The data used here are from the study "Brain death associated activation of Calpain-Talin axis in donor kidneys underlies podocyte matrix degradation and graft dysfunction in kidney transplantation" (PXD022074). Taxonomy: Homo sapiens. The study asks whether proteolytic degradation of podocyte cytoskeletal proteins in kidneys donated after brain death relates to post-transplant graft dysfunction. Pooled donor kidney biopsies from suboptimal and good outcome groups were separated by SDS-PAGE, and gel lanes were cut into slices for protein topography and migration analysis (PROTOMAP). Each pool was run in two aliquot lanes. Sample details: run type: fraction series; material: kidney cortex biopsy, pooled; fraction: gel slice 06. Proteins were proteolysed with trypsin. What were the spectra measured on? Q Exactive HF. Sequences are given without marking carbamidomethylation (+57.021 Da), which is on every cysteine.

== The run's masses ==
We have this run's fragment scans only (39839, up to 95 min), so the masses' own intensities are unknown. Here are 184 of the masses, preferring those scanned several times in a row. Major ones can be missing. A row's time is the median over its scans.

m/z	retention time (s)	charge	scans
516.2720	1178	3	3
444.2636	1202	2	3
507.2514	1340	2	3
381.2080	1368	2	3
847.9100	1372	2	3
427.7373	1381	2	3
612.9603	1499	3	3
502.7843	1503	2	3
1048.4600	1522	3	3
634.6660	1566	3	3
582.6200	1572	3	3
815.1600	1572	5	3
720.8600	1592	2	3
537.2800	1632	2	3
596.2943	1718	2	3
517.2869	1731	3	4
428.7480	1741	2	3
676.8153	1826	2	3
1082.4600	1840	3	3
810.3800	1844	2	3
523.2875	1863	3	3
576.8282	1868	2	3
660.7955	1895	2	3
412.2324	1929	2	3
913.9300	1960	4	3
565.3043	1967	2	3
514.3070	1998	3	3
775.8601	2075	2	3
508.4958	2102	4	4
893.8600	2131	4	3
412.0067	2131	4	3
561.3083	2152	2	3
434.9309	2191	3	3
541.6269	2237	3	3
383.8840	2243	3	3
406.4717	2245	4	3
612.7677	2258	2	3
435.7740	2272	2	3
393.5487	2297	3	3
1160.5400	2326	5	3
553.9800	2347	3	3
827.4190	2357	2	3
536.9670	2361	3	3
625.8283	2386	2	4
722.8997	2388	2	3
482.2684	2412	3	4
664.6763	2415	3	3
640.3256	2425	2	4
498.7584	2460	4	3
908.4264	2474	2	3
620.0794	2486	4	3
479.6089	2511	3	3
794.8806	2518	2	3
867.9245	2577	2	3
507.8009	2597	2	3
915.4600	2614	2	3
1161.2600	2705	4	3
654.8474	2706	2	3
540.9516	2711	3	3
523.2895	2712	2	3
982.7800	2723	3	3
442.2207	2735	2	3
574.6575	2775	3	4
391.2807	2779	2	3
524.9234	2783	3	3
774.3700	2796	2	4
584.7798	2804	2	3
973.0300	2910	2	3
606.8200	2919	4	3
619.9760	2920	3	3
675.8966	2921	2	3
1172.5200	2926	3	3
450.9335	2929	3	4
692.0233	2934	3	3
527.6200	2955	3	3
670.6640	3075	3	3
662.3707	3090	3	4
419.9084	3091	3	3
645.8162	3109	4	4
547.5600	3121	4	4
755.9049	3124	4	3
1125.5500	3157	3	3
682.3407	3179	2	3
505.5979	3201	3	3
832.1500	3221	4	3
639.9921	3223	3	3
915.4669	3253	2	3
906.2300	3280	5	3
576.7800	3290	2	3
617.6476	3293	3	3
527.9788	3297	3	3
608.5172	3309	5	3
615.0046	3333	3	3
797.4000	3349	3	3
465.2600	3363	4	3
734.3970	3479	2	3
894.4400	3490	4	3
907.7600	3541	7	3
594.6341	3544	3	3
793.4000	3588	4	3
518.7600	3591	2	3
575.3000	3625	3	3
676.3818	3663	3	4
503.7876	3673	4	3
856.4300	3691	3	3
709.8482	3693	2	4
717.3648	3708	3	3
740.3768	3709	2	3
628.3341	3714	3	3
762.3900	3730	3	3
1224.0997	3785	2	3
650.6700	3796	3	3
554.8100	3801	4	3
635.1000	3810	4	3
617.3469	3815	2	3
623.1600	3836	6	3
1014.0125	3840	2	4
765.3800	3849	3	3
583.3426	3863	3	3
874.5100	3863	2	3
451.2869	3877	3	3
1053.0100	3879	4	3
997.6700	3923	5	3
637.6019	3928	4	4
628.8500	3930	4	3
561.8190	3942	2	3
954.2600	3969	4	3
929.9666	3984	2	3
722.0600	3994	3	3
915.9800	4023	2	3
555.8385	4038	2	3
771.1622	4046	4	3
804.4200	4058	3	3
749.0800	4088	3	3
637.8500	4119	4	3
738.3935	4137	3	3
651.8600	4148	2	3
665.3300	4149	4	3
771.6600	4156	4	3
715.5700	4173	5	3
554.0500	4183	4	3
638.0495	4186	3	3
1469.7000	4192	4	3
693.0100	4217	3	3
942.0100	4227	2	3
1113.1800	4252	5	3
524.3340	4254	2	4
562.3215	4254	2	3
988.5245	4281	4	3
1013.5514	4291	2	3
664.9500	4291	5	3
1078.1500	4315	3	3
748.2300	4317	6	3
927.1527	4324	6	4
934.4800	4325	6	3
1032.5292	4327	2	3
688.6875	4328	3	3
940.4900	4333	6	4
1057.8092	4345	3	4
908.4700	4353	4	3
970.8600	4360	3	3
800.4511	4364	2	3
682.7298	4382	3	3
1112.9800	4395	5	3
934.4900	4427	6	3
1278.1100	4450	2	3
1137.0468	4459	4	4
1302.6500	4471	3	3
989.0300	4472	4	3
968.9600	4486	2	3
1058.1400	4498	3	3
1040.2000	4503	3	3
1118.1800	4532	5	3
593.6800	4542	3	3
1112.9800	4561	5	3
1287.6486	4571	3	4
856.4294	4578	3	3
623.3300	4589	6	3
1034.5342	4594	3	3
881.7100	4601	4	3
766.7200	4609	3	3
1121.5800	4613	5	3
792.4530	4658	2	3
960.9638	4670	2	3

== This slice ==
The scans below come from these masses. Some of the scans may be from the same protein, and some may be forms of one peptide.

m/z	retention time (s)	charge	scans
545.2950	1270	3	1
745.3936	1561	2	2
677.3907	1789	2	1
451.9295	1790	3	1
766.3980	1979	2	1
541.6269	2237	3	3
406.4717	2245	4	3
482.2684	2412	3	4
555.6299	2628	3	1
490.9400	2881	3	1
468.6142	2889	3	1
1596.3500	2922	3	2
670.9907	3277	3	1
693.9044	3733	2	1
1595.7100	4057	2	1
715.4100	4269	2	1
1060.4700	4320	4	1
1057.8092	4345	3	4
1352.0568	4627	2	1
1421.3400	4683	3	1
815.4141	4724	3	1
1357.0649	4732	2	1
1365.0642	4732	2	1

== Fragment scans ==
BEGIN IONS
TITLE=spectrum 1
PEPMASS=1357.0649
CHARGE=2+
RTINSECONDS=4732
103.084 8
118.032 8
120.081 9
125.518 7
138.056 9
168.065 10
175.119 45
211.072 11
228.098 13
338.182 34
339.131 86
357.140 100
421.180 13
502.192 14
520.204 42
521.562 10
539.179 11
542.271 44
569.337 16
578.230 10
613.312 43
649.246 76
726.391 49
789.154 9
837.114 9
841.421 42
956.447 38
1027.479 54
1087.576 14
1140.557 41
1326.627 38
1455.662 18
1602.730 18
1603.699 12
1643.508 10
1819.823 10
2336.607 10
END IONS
Ions assigned:
| m/z | ion |
|---|---|
| 357.140 | b3 |
| 339.131 | b3-H2O |
| 649.246 | b5 |
| 1027.479 | y9 |
| 726.391 | y6 |
| 175.119 | y1 |
| 542.271 | y4 |
| 613.312 | y5 |
| 520.204 | b4 |
| 841.421 | y7 |
| 1140.557 | y10 |
| 956.447 | y8 |
| 1326.627 | y12 |
| 338.182 | y2 |
| 1602.730 | y14 |
| 1455.662 | y13 |
| 502.192 | b4-H2O |
| 211.072 | b2-H2O |
| 539.179 | int. YEMD |
| 120.081 | imm. F |
First choice: [+26.0157]-DSQYEMDSEFEGELADDLAGFYR (probable)

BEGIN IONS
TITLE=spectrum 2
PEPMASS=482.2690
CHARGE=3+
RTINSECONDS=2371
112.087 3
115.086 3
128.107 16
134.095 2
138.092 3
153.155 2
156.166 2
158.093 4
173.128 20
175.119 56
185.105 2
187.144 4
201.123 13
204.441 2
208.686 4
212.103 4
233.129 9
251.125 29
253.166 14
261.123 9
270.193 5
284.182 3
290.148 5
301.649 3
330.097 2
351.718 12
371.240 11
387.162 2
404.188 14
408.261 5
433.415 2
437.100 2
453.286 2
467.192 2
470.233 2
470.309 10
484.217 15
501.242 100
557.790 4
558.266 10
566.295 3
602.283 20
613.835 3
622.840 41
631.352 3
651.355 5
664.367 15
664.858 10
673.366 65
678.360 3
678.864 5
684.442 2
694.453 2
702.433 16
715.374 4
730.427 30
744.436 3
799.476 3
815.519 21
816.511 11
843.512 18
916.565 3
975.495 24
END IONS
Ions assigned:
| m/z | ion |
|---|---|
| 501.242 | y4 |
| 673.366 | y11++ |
| 175.119 | y1 |
| 622.840 | y10++ |
| 730.427 | b6 |
| 251.125 | y4++ |
| 975.495 | y8 |
| 815.519 | a7 |
| 173.128 | a2 |
| 602.283 | y5 |
| 843.512 | b7 |
| 702.433 | a6 |
| 484.217 | y4-NH3 |
| 664.367 | y11-H2O++ |
| 404.188 | y3 |
| 201.123 | b2 |
| 371.240 | int. TLR |
| 470.309 | b4 |
| 664.858 | y11-NH3++ |
| 233.129 | int. PY-CO |
| 261.123 | int. PY |
| 270.193 | int. LR |
| 290.148 | y2 |
| 212.103 | int. PN |
| 557.790 | y9-NH3++ |
| 715.374 | y6 |
| 158.093 | y1-NH3 |
| 284.182 | b5++ |
| 613.835 | y10-H2O++ |
| 566.295 | y9++ |
| 301.649 | y5++ |
| 112.087 | imm. R-NH3 |
| 387.162 | y3-NH3 |
| 453.286 | b4-NH3 |
First choice: VTLRPYLTPNDR (confident)

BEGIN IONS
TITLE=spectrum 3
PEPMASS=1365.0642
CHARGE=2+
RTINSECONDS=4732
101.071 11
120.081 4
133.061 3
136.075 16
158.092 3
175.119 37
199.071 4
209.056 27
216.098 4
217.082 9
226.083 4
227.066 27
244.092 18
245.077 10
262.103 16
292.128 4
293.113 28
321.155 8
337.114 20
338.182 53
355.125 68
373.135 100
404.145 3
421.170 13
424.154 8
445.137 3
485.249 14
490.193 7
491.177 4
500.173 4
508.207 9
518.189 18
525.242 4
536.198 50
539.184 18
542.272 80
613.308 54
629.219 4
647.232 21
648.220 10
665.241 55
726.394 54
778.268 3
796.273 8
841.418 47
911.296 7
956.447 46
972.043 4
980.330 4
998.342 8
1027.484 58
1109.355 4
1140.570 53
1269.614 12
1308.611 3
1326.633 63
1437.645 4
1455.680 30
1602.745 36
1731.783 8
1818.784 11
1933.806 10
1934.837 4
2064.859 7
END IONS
Compared with scan 1, this peptide measures about 16.00 Da heavier. The peaks in common include scan 1's y6, y7, y8, y9, y10, y12, y13 and y14. Moved by the same mass: scan 1's b3 to 373.135, b4 to 536.198, b5 to 665.241.
Ions assigned:
| m/z | ion |
|---|---|
| 373.135 | b3 |
| 542.272 | y4 |
| 355.125 | b3-H2O |
| 1326.633 | y12 |
| 1027.484 | y9 |
| 665.241 | b5 |
| 613.308 | y5 |
| 726.394 | y6 |
| 338.182 | y2 |
| 1140.570 | y10 |
| 536.198 | b4 |
| 841.418 | y7 |
| 956.447 | y8 |
| 175.119 | y1 |
| 1602.745 | y14 |
| 1455.680 | y13 |
| 293.113 | int. YE |
| 227.066 | b2-H2O |
| 647.232 | b5-H2O |
| 518.189 | b4-H2O |
| 539.184 | int. YEMD |
| 136.075 | imm. Y |
| 485.249 | y3 |
| 421.170 | int. QYE |
| 1269.614 | y11 |
| 101.071 | imm. Q |
| 245.077 | b2 |
| 648.220 | b5-NH3 |
| 217.082 | a2 |
| 508.207 | a4 |
| 321.155 | y2-NH3 |
| 1731.783 | y15 |
| 424.154 | int. YEM |
| 998.342 | b8 |
| 120.081 | imm. F |
| 525.242 | y4-NH3 |
| 216.098 | int. SQ |
| 980.330 | b8-H2O |
| 292.128 | int. QY |
| 778.268 | b6-H2O |
| 158.092 | y1-NH3 |
| 1308.611 | y12-H2O |
First choice: [+42.0106]-DSQYEMDSEFEGELADDLAGFYR (probable)

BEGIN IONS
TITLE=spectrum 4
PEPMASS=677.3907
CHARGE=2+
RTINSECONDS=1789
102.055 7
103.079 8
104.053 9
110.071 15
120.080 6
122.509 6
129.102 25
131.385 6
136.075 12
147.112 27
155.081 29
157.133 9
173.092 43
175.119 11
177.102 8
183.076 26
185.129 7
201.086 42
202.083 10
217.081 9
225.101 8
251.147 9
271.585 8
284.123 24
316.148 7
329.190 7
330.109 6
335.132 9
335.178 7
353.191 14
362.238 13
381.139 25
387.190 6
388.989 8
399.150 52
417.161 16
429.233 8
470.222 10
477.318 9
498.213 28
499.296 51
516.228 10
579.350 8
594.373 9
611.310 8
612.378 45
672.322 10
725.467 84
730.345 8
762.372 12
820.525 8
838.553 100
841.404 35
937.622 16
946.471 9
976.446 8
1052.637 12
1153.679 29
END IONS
Ions assigned:
| m/z | ion |
|---|---|
| 838.553 | y7 |
| 725.467 | y6 |
| 399.150 | b4-H2O |
| 499.296 | y4 |
| 612.378 | y5 |
| 173.092 | a2 |
| 201.086 | b2 |
| 1153.679 | y10 |
| 498.213 | b5-H2O |
| 147.112 | y1 |
| 183.076 | b2-H2O |
| 129.102 | y1-H2O |
| 284.123 | b3-H2O |
| 937.622 | y8 |
| 417.161 | b4 |
| 110.071 | imm. H |
| 353.191 | int. HSK |
| 362.238 | y3 |
| 1052.637 | y9 |
| 516.228 | b5 |
| 217.081 | int. TD |
| 251.147 | int. IH |
| 477.318 | int. IIIH |
| 594.373 | y5-H2O |
| 611.310 | b6-H2O |
| 429.233 | int. TDVI |
| 820.525 | y7-H2O |
| 316.148 | int. TDV |
| 102.055 | a1 |
First choice: EATDVIIIHSKK (confident)

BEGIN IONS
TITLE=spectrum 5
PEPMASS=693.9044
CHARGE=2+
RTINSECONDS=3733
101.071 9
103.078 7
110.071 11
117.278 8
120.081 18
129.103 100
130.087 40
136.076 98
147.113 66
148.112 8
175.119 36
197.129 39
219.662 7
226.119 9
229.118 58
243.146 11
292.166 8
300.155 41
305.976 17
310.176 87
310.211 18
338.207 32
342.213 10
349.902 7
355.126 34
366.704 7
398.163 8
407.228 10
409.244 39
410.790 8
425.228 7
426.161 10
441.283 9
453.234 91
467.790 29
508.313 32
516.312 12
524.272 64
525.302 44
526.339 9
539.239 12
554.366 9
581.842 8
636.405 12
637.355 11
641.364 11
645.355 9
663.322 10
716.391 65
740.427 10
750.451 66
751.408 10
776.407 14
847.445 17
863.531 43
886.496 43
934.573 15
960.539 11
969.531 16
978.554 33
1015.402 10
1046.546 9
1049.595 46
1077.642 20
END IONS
Ions assigned:
| m/z | ion |
|---|---|
| 129.103 | y1-H2O |
| 136.076 | imm. Y |
| 453.234 | b4 |
| 310.176 | y2 |
| 147.113 | y1 |
| 750.451 | y6 |
| 524.272 | b5 |
| 229.118 | int. ID |
| 1049.595 | y9 |
| 525.302 | y9++ |
| 863.531 | y7 |
| 300.155 | int. IDA |
| 130.087 | y1-NH3 |
| 409.244 | y3 |
| 197.129 | a2 |
| 978.554 | b9 |
| 338.207 | b3 |
| 508.313 | y4 |
| 467.790 | y8++ |
| 310.211 | a3 |
| 934.573 | y8 |
| 636.405 | y5 |
| 243.146 | int. NK |
| 637.355 | b6 |
| 342.213 | int. NKV |
| 101.071 | imm. Q |
| 441.283 | int. NKVV |
| 292.166 | y2-H2O |
| 581.842 | y10++ |
First choice: [-17.0265]-QIIDAINKVVYK (confident)

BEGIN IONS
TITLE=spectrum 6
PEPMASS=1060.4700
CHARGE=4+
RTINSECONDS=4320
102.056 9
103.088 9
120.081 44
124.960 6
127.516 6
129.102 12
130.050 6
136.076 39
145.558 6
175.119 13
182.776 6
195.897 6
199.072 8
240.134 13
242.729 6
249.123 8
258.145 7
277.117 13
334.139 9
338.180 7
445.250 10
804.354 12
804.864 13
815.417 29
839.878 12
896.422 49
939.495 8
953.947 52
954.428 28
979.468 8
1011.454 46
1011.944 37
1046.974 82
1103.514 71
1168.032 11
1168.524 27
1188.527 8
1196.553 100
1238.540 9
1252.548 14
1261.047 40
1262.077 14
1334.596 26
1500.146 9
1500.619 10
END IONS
Ions assigned:
| m/z | ion |
|---|---|
| 1196.553 | y21++ |
| 1046.974 | y18++ |
| 1103.514 | y19++ |
| 953.947 | y16++ |
| 896.422 | y15++ |
| 1011.454 | y17++ |
| 120.081 | imm. F |
| 1261.047 | y22++ |
| 136.076 | imm. Y |
| 815.417 | b8 |
| 1168.524 | y20++ iso1 |
| 1334.596 | y23++ |
| 1252.548 | y22-NH3++ |
| 277.117 | int. EF |
| 240.134 | b3-H2O |
| 175.119 | y1 |
| 839.878 | y14++ |
| 804.354 | y13++ |
| 1168.032 | y20++ |
| 445.250 | y4 |
| 334.139 | int. FEG |
| 1500.146 | y26++ |
| 102.056 | imm. E |
| 249.123 | int. EF-CO |
| 258.145 | b3 |
First choice: GSLVKDSQYEMDSEFEGELADDLAGFYRSEYMEGNVR selected as M+2 (likely); alternatively GSLVKDSQ[+0.9840]YEMDSEFEGELADDLAGFYRSEYMEGNVR selected as M+1 (unlikely)

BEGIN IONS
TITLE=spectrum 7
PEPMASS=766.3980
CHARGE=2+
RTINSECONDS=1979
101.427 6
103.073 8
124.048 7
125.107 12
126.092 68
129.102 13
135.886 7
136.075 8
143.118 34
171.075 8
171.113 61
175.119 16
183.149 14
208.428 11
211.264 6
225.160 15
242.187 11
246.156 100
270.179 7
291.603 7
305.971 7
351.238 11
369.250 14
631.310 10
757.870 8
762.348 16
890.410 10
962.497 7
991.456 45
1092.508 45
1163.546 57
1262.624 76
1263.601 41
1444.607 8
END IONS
Ions assigned:
| m/z | ion |
|---|---|
| 246.156 | y2 |
| 1262.624 | y12 |
| 171.113 | b1 |
| 1163.546 | y11 |
| 1092.508 | y10 |
| 991.456 | y9 |
| 143.118 | a1 |
| 175.119 | y1 |
| 762.348 | y7 |
| 369.250 | b3 |
| 351.238 | b3-H2O |
| 242.187 | a2 |
| 890.410 | y8 |
| 631.310 | y6 |
| 270.179 | b2 |
First choice: [+42.0106]-KVVATTQMQAADAR (probable)

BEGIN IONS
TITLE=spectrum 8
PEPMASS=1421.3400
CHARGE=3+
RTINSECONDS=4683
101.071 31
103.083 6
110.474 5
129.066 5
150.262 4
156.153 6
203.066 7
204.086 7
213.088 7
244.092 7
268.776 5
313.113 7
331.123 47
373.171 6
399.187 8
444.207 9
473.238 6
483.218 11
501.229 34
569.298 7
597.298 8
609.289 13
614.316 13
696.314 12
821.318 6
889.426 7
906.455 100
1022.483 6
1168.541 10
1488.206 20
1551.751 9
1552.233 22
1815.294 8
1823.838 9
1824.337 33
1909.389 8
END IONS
Ions assigned:
| m/z | ion |
|---|---|
| 906.455 | y9 |
| 331.123 | b3 |
| 501.229 | b5 |
| 1824.337 | y33++ |
| 101.071 | imm. Q |
| 1552.233 | y28++ |
| 1488.206 | y26++ |
| 614.316 | b6 |
| 609.289 | y6 |
| 696.314 | y7 |
| 483.218 | b5-H2O |
| 1168.541 | y11 |
| 444.207 | b4 |
| 1909.389 | y35++ |
| 203.066 | b2 |
| 889.426 | y9-NH3 |
| 213.088 | int. PD |
| 313.113 | b3-H2O |
| 244.092 | int. DQ |
| 473.238 | a5 |
| 1022.483 | y18++ |
| 129.066 | int. AG |
First choice: SDQIGLPDFNAGAMEN[+0.9840]WGLVTYRENSLLFDPLSSSSSNK selected as M+1 (possible); alternatively SDQIGLPDFNAGAMENWGLVTYREN[+0.9840]SLLFDPLSSSSSNK selected as M+1 (possible)

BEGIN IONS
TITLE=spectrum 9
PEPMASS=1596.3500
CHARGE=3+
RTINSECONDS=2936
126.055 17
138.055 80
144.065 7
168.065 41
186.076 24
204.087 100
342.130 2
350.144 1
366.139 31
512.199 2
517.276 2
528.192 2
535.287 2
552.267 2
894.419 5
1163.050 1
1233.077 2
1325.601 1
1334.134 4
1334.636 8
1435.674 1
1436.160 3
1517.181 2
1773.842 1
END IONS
Ions assigned: no ion series assigned
First choice: no reliable match

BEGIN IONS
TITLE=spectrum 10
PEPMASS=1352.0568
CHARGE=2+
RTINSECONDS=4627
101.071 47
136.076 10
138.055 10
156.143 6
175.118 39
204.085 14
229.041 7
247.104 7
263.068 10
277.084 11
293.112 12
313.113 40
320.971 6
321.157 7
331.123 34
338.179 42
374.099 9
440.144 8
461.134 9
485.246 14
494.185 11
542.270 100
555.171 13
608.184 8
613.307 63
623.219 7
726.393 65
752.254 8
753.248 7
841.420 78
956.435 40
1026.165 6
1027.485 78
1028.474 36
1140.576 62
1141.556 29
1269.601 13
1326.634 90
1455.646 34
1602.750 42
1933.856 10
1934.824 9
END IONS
Compared with scan 1, the neutral mass is about 10.02 Da lighter. Shared peaks include that scan's y5, y6, y7, y8, y9, y10, y12 and y14.
Ions assigned:
| m/z | ion |
|---|---|
| 542.270 | y4 |
| 1326.634 | y12 |
| 1027.485 | y9 |
| 841.420 | y7 |
| 726.393 | y6 |
| 613.307 | y5 |
| 1140.576 | y10 |
| 101.071 | imm. Q |
| 1602.750 | y14 |
| 338.179 | y2 |
| 313.113 | b3-H2O |
| 956.435 | y8 |
| 175.118 | y1 |
| 331.123 | b3 |
| 485.246 | y3 |
| 555.171 | int. YEM[+15.9949]D |
| 1269.601 | y11 |
| 293.112 | int. YE |
| 494.185 | b4 |
| 277.084 | int. EM[+15.9949] |
| 263.068 | int. M[+15.9949]D |
| 1933.856 | y17 |
| 136.076 | imm. Y |
| 752.254 | b6-H2O |
| 440.144 | int. YEM[+15.9949] |
| 623.219 | b5 |
| 321.157 | y2-NH3 |
| 753.248 | b6-NH3 |
First choice: DSQYEM[+15.9949]DSEFEGELADDLAGFYR (confident)

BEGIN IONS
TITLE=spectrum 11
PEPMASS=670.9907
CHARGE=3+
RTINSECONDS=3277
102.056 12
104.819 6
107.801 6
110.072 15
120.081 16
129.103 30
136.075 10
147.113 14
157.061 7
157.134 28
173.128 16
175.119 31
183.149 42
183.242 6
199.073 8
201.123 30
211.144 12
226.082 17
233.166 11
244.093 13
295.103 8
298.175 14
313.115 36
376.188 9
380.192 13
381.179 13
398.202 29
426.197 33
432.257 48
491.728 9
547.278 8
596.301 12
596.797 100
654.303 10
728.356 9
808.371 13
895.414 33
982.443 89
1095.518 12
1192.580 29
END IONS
Ions assigned:
| m/z | ion |
|---|---|
| 596.797 | y11++ |
| 982.443 | y9 |
| 432.257 | y3 |
| 183.149 | int. PL-CO |
| 313.115 | b3-H2O |
| 895.414 | y8 |
| 426.197 | b4-H2O |
| 175.119 | y1 |
| 201.123 | int. SL |
| 1192.580 | y11 |
| 226.082 | b2-H2O |
| 120.081 | imm. F |
| 173.128 | int. SL-CO |
| 298.175 | int. PLS |
| 244.093 | b2 |
| 808.371 | y7 |
| 102.056 | a1 |
| 211.144 | int. PL |
| 1095.518 | y10 |
| 654.303 | y12++ |
| 376.188 | int. LFD |
| 491.728 | y9++ |
| 547.278 | y4 |
First choice: ENSLLFDPLSSSSSN[+0.9840]KER (confident)

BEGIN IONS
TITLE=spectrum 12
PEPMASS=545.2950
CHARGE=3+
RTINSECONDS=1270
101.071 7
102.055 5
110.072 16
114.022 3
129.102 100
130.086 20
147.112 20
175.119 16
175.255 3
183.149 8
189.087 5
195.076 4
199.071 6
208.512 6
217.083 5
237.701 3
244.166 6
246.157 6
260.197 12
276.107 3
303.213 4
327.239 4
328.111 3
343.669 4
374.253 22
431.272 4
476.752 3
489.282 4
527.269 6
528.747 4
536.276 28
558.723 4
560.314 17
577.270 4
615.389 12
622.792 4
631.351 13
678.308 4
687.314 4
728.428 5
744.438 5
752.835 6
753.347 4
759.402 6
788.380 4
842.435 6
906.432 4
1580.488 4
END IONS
Ions assigned:
| m/z | ion |
|---|---|
| 129.102 | y1-H2O |
| 374.253 | y3 |
| 130.086 | y1-NH3 |
| 147.112 | y1 |
| 560.314 | y5 |
| 631.351 | y6 |
| 101.071 | imm. Q |
| 759.402 | y7 |
| 728.428 | b7 |
| 489.282 | y4 |
| 303.213 | y2 |
| 327.239 | b3 |
First choice: KVVATTQM[+15.9949]QAADARK (confident)

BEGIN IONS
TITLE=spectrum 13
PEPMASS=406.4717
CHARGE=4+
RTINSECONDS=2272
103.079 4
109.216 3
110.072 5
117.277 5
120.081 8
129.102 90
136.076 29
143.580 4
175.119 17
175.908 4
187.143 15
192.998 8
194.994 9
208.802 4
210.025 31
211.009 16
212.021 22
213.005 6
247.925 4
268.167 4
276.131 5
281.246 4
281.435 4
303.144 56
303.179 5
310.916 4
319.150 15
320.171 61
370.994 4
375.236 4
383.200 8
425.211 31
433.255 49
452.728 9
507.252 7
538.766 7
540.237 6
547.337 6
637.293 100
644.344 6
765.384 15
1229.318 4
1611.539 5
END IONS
Ions assigned:
| m/z | ion |
|---|---|
| 637.293 | y5 |
| 320.171 | b2 |
| 303.144 | b2-NH3 |
| 433.255 | b3 |
| 425.211 | y3 |
| 136.076 | imm. Y |
| 175.119 | y1 |
| 319.150 | y5++ |
| 765.384 | y6 |
| 383.200 | y6++ |
| 538.766 | y9-NH3++ |
| 644.344 | b5 |
| 540.237 | y4 |
First choice: YRLPNTLKPDSYR (confident)

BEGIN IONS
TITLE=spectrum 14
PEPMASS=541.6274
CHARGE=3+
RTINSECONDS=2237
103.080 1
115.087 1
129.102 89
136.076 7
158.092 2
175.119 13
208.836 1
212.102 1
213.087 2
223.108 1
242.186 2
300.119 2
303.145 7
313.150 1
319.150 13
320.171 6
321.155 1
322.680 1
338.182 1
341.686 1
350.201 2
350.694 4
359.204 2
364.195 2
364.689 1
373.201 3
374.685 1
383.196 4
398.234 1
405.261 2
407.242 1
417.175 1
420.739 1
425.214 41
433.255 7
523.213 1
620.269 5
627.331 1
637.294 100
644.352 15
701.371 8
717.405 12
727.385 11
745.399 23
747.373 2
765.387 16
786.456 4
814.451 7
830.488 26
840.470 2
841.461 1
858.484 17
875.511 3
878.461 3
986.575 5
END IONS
Same neutral mass as scan 13, in a different charge state. The peaks in common include scan 13's b3, b5, y1, y3, y5, y5++, y6 and y6++.
Ions assigned:
| m/z | ion |
|---|---|
| 637.294 | y5 |
| 425.214 | y3 |
| 830.488 | a7 |
| 745.399 | b6 |
| 858.484 | b7 |
| 765.387 | y6 |
| 644.352 | b5 |
| 175.119 | y1 |
| 319.150 | y5++ |
| 717.405 | a6 |
| 727.385 | b6-H2O |
| 303.145 | b2-NH3 |
| 433.255 | b3 |
| 136.076 | imm. Y |
| 320.171 | b2 |
| 986.575 | b8 |
| 620.269 | y5-NH3 |
| 383.196 | y6++ |
| 373.201 | b6++ |
| 300.119 | int. PDS |
| 213.087 | int. PD |
| 405.261 | a3 |
| 158.092 | y1-NH3 |
| 747.373 | y6-H2O |
| 242.186 | int. LK |
| 840.470 | b7-H2O |
| 364.195 | b6-H2O++ |
| 322.680 | b5++ |
| 523.213 | y4-NH3 |
| 338.182 | y2 |
| 212.102 | int. PN |
| 841.461 | b7-NH3 |
| 321.155 | y2-NH3 |
| 313.150 | int. PNT |
| 374.685 | y6-NH3++ |
| 420.739 | b7-H2O++ |
| 364.689 | b6-NH3++ |
First choice: YRLPNTLKPDSYR (confident)

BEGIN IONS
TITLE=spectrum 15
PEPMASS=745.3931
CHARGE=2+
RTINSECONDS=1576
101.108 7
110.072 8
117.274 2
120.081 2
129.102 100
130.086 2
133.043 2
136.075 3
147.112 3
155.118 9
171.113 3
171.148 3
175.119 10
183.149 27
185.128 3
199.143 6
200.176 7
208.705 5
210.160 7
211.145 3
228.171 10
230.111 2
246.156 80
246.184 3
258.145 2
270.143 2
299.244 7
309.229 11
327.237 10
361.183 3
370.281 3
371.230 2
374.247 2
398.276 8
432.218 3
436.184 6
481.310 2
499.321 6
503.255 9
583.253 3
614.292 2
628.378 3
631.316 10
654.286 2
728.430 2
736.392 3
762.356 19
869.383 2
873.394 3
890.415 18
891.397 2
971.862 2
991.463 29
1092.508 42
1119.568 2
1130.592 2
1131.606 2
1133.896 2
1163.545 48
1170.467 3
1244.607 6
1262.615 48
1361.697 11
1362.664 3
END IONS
Against scan 7, the neutral mass is about 42.01 Da lighter. The peaks in common include scan 7's y2, y6, y7, y8, y9, y10, y11 and y12. Shifted by that mass: that scan's b2 to 228.171, b3 to 327.237.
Ions assigned:
| m/z | ion |
|---|---|
| 246.156 | y2 |
| 1163.545 | y11 |
| 1262.615 | y12 |
| 1092.508 | y10 |
| 991.463 | y9 |
| 762.356 | y7 |
| 890.415 | y8 |
| 309.229 | b3-H2O |
| 175.119 | y1 |
| 327.237 | b3 |
| 631.316 | y6 |
| 228.171 | b2 |
| 503.255 | y5 |
| 398.276 | b4 |
| 101.108 | a1 |
| 299.244 | a3 |
| 210.160 | b2-H2O |
| 200.176 | a2 |
| 499.321 | b5 |
| 199.143 | int. VV |
| 211.145 | b2-NH3 |
| 432.218 | y4 |
| 370.281 | a4 |
| 171.113 | int. VA |
| 736.392 | precursor-H2O++ |
| 171.148 | int. VV-CO |
| 873.394 | y8-NH3 |
| 361.183 | y3 |
| 728.430 | b7 |
| 614.292 | y6-NH3 |
| 481.310 | b5-H2O |
| 371.230 | int. VVAT |
First choice: KVVATTQMQAADAR (confident)

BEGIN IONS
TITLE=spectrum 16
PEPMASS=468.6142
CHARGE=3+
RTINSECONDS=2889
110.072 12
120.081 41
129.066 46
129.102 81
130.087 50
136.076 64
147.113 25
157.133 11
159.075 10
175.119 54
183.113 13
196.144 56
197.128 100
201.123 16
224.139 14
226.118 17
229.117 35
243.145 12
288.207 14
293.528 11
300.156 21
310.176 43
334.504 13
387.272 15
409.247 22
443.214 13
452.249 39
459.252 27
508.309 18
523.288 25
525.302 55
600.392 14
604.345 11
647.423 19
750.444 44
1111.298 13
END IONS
Against scan 5, this peptide measures about 17.03 Da heavier. Shared peaks include scan 5's y1, y2, y3, y4, y6 and y9++.
Ions assigned:
| m/z | ion |
|---|---|
| 129.102 | y1-H2O |
| 136.076 | imm. Y |
| 525.302 | y9++ |
| 130.087 | y1-NH3 |
| 750.444 | y6 |
| 310.176 | y2 |
| 452.249 | b4-H2O |
| 523.288 | b5-H2O |
| 147.113 | y1 |
| 409.247 | y3 |
| 300.156 | int. IDA |
| 508.309 | y4 |
| 224.139 | b2-H2O |
First choice: QIIDAINKVVYK (confident)

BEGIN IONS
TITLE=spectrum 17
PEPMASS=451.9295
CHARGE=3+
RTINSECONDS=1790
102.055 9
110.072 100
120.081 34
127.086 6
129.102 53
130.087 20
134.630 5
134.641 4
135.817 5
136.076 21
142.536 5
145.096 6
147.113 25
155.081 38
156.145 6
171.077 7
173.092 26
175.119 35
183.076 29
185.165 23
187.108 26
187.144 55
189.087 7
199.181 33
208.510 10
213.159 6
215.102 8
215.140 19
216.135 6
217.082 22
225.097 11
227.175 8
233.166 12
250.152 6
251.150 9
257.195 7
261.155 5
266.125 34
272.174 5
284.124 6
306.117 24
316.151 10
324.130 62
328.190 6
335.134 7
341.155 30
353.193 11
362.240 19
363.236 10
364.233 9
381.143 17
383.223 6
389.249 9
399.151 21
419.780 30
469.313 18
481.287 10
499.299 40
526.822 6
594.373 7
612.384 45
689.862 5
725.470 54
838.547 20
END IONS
The same neutral mass as scan 4, in a different charge state and at about the same time. Recurring here: that scan's y1, y3, y4, y5, y6 and y7.
Ions assigned:
| m/z | ion |
|---|---|
| 110.072 | imm. H |
| 725.470 | y6 |
| 129.102 | y1-H2O |
| 612.384 | y5 |
| 499.299 | y4 |
| 199.181 | int. II-CO |
| 419.780 | y7++ |
| 183.076 | b2-H2O |
| 173.092 | a2 |
| 187.108 | int. DV-CO |
| 147.113 | y1 |
| 185.165 | int. VI-CO |
| 217.082 | int. TD |
| 399.151 | b4-H2O |
| 838.547 | y7 |
| 130.087 | y1-NH3 |
| 362.240 | y3 |
| 469.313 | y8++ |
| 225.097 | int. HS |
| 353.193 | int. HSK |
| 363.236 | y6++ |
| 316.151 | int. TDV |
| 481.287 | y4-H2O |
| 251.150 | int. IH |
| 364.233 | int. IIH |
| 102.055 | a1 |
| 227.175 | int. II |
| 215.102 | int. DV |
| 594.373 | y5-H2O |
| 189.087 | int. TD-CO |
| 257.195 | y2-H2O |
| 216.135 | int. SK |
| 284.124 | b3-H2O |
| 526.822 | y9++ |
| 213.159 | int. VI |
| 250.152 | y4++ |
First choice: EATDVIIIHSKK (confident)

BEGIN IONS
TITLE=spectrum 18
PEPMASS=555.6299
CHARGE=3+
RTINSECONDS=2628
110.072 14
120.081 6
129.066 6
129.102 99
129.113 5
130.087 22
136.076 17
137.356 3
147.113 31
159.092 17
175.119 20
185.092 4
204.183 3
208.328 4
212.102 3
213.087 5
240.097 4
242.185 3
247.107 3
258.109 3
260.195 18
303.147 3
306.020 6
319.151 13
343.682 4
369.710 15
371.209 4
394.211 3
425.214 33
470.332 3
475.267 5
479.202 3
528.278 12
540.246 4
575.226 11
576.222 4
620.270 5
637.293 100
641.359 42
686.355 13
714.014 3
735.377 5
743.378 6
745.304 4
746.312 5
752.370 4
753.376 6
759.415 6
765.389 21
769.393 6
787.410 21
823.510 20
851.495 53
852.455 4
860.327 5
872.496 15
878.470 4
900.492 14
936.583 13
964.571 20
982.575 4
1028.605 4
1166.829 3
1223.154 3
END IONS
Against scan 14, the neutral mass is about 42.01 Da heavier. Recurring here: that scan's y1, y3, y5, y5++ and y6. Moved by the same mass, divided by the ion's charge: that scan's b3 to 475.267, b5 to 686.355, b5++ to 343.682, b6 to 787.410, b6++ to 394.211.
Ions assigned:
| m/z | ion |
|---|---|
| 637.293 | y5 |
| 425.214 | y3 |
| 787.410 | b6 |
| 765.389 | y6 |
| 175.119 | y1 |
| 136.076 | imm. Y |
| 872.496 | a7 |
| 900.492 | b7 |
| 319.151 | y5++ |
| 686.355 | b5 |
| 759.415 | a6 |
| 769.393 | b6-H2O |
| 475.267 | b3 |
| 129.113 | imm. R |
| 620.270 | y5-NH3 |
| 878.470 | y7 |
| 540.246 | y4 |
| 343.682 | b5++ |
| 394.211 | b6++ |
First choice: [+42.0106]-YRLPNTLKPDSYR (likely)

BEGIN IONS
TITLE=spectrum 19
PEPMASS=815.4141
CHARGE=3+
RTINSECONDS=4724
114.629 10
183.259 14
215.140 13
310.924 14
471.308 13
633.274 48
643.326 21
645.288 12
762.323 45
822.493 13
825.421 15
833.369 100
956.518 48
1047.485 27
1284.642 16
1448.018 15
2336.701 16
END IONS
Ions assigned:
| m/z | ion |
|---|---|
| 833.369 | y7 |
| 633.274 | y5 |
| 956.518 | b8 |
| 762.323 | y6 |
| 1047.485 | y9 |
| 643.326 | b5 |
| 1284.642 | b11 |
| 825.421 | b7-H2O |
| 215.140 | int. LT |
First choice: [+42.0106]-MRDVVLSIVNDLTIAESNCPR (unlikely)

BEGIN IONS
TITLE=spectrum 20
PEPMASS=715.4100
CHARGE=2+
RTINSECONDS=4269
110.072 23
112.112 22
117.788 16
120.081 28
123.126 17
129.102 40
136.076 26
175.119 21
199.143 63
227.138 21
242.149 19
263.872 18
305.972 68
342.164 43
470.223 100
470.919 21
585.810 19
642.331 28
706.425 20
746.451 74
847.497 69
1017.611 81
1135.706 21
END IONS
Ions assigned:
| m/z | ion |
|---|---|
| 470.223 | b5 |
| 1017.611 | y9 |
| 746.451 | y6 |
| 847.497 | y7 |
| 199.143 | a2 |
| 342.164 | b3 |
| 120.081 | imm. F |
| 112.112 | a1 |
| 175.119 | y1 |
| 227.138 | b2 |
| 242.149 | int. AGI |
First choice: [+26.0157]-LSDAGITPLFLTR (probable)

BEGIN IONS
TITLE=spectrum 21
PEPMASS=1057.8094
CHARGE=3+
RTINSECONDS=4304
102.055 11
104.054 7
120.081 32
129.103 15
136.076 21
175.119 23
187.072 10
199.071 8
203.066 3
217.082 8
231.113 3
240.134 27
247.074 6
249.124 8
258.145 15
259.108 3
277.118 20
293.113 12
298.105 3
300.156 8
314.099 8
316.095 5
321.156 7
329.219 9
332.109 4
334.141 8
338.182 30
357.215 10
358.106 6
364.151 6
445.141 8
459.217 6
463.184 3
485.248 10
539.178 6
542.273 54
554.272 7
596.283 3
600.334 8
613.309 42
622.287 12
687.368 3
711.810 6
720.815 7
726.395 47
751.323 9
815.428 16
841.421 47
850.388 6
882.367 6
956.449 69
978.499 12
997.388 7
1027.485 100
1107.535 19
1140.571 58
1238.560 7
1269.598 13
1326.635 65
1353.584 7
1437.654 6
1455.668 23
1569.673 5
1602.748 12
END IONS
Compared with scan 3, this peptide measures about 442.29 Da heavier. Recurring here: scan 3's y7, y8, y9, y10, y11, y12, y13 and y14. Moved by the same mass: scan 3's b2 to 687.368 (b7 here), b3 to 815.428 (b8 here), b4 to 978.499 (b9 here), b5 to 1107.535 (b10 here).
Ions assigned:
| m/z | ion |
|---|---|
| 1027.485 | y9 |
| 956.449 | y8 |
| 1326.635 | y12 |
| 1140.571 | y10 |
| 542.273 | y4 |
| 841.421 | y7 |
| 726.395 | y6 |
| 613.309 | y5 |
| 120.081 | imm. F |
| 338.182 | y2 |
| 240.134 | b3-H2O |
| 175.119 | y1 |
| 1455.668 | y13 |
| 136.076 | imm. Y |
| 277.118 | int. EF |
| 1107.535 | b10 |
| 815.428 | b8 |
| 258.145 | b3 |
| 1269.598 | y11 |
| 293.113 | int. YE |
| 1602.748 | y14 |
| 978.499 | b9 |
| 102.055 | imm. E |
| 485.248 | y3 |
| 357.215 | b4 |
| 187.072 | int. EG |
| 329.219 | a4 |
| 300.156 | int. GEL |
| 217.082 | int. SE |
| 199.071 | int. SE-H2O |
| 249.124 | int. EF-CO |
| 600.334 | b6 |
| 334.141 | int. FEG |
| 314.099 | int. DSE-H2O |
| 104.054 | imm. M |
| 1238.560 | b11 |
| 554.272 | b10++ |
| 321.156 | y2-NH3 |
| 720.815 | b13++ |
| 247.074 | int. MD |
| 539.178 | int. YEMD |
| 364.151 | int. SEF |
| 711.810 | b13-H2O++ |
| 1437.654 | y13-H2O |
| 459.217 | int. KDSQ |
| 1569.673 | b14 |
| 332.109 | int. DSE |
| 203.066 | int. DS |
| 687.368 | b7 |
| 463.184 | int. EFEG |
| 596.283 | y5-NH3 |
| 259.108 | int. EF-H2O |
First choice: GSLVKDSQYEMDSEFEGELADDLAGFYR (confident)

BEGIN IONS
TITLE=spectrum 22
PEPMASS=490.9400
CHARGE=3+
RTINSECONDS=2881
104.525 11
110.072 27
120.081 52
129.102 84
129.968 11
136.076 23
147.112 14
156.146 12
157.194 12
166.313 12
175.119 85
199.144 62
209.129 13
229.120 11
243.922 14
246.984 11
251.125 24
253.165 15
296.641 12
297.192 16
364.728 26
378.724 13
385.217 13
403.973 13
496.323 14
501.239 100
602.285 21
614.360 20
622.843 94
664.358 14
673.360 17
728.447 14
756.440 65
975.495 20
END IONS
Compared with scan 2, the neutral mass is about 26.01 Da heavier. Recurring here: scan 2's y1, y4, y4++, y5, y8, y10++ and y11++. Shifted by that mass, divided by the ion's charge: scan 2's b4 to 496.323, b5++ to 297.192, b6 to 756.440.
Ions assigned:
| m/z | ion |
|---|---|
| 501.239 | y4 |
| 622.843 | y10++ |
| 175.119 | y1 |
| 756.440 | b6 |
| 199.144 | a2 |
| 251.125 | y4++ |
| 136.076 | imm. Y |
| 602.285 | y5 |
| 975.495 | y8 |
| 673.360 | y11++ |
| 297.192 | b5++ |
| 664.358 | y11-H2O++ |
| 728.447 | a6 |
| 496.323 | b4 |
| 378.724 | b6++ |
| 209.129 | b2-H2O |
First choice: [+26.0157]-VTLRPYLTPNDR (probable)

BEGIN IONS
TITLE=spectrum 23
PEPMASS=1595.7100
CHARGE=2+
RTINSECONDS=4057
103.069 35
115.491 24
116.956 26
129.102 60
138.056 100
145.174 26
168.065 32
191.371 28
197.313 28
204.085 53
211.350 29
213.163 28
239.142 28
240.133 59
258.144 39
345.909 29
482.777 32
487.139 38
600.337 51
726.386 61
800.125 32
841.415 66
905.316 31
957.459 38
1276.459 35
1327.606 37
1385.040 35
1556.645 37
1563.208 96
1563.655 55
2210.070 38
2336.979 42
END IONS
Ions assigned:
| m/z | ion |
|---|---|
| 841.415 | y7 |
| 726.386 | y6 |
| 240.133 | b3-H2O |
| 600.337 | b6 |
| 258.144 | b3 |
First choice: GSLVKDSQYEM[+15.9949]DSEFEGELADDLAGFYR selected as M+3 (possible)

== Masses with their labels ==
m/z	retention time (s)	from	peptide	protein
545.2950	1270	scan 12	KVVATTQM[+15.9949]QAADARK	ANPEP
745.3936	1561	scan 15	KVVATTQMQAADAR	ANPEP
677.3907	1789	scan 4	EATDVIIIHSKK	ANPEP
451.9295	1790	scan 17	EATDVIIIHSKK	ANPEP
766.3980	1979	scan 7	[+42.0106]-KVVATTQMQAADAR	ANPEP
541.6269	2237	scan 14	YRLPNTLKPDSYR	ANPEP
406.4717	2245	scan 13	YRLPNTLKPDSYR	ANPEP
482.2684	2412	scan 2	VTLRPYLTPNDR	ANPEP
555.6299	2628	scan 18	[+42.0106]-YRLPNTLKPDSYR (uncertain)	ANPEP, if the peptide is right
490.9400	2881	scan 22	[+26.0157]-VTLRPYLTPNDR	ANPEP
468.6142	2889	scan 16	QIIDAINKVVYK	COL6A3
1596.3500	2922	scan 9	unlabelled	-
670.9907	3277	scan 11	ENSLLFDPLSSSSSN[+0.9840]KER	ANPEP
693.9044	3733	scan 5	[-17.0265]-QIIDAINKVVYK	COL6A3
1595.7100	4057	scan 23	GSLVKDSQYEM[+15.9949]DSEFEGELADDLAGFYR selected as M+3 (uncertain)	ANPEP, if the peptide is right
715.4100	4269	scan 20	[+26.0157]-LSDAGITPLFLTR	COL6A3
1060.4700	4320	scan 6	GSLVKDSQYEMDSEFEGELADDLAGFYRSEYMEGNVR selected as M+2 (uncertain)	ANPEP
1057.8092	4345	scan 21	GSLVKDSQYEMDSEFEGELADDLAGFYR	ANPEP
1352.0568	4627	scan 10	DSQYEM[+15.9949]DSEFEGELADDLAGFYR	ANPEP
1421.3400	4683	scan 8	SDQIGLPDFNAGAMEN[+0.9840]WGLVTYRENSLLFDPLSSSSSNK selected as M+1 (uncertain)	ANPEP
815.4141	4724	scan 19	[+42.0106]-MRDVVLSIVNDLTIAESNCPR (only a guess)	COL6A3, if the peptide is right
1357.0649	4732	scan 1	[+26.0157]-DSQYEMDSEFEGELADDLAGFYR	ANPEP
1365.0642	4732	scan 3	[+42.0106]-DSQYEMDSEFEGELADDLAGFYR	ANPEP

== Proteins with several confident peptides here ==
- Scans 1, 2, 3, 4, 6, 7, 8, 10, 11, 12, 13, 14, 15, 17, 21 and 22: 10 peptides of Aminopeptidase N (ANPEP, P15144). These scans cover residues 74-98, 115-126, 168-219 and 341-381 of its 967 residues. Scans 18 and 23 may belong here too.
- Scans 5, 16 and 20: 2 peptides of Collagen alpha-3(VI) chain (COL6A3, P12111). These scans cover residues 1701-1712 and 2533-2545 of its 3177 residues. Scan 19 may belong here too.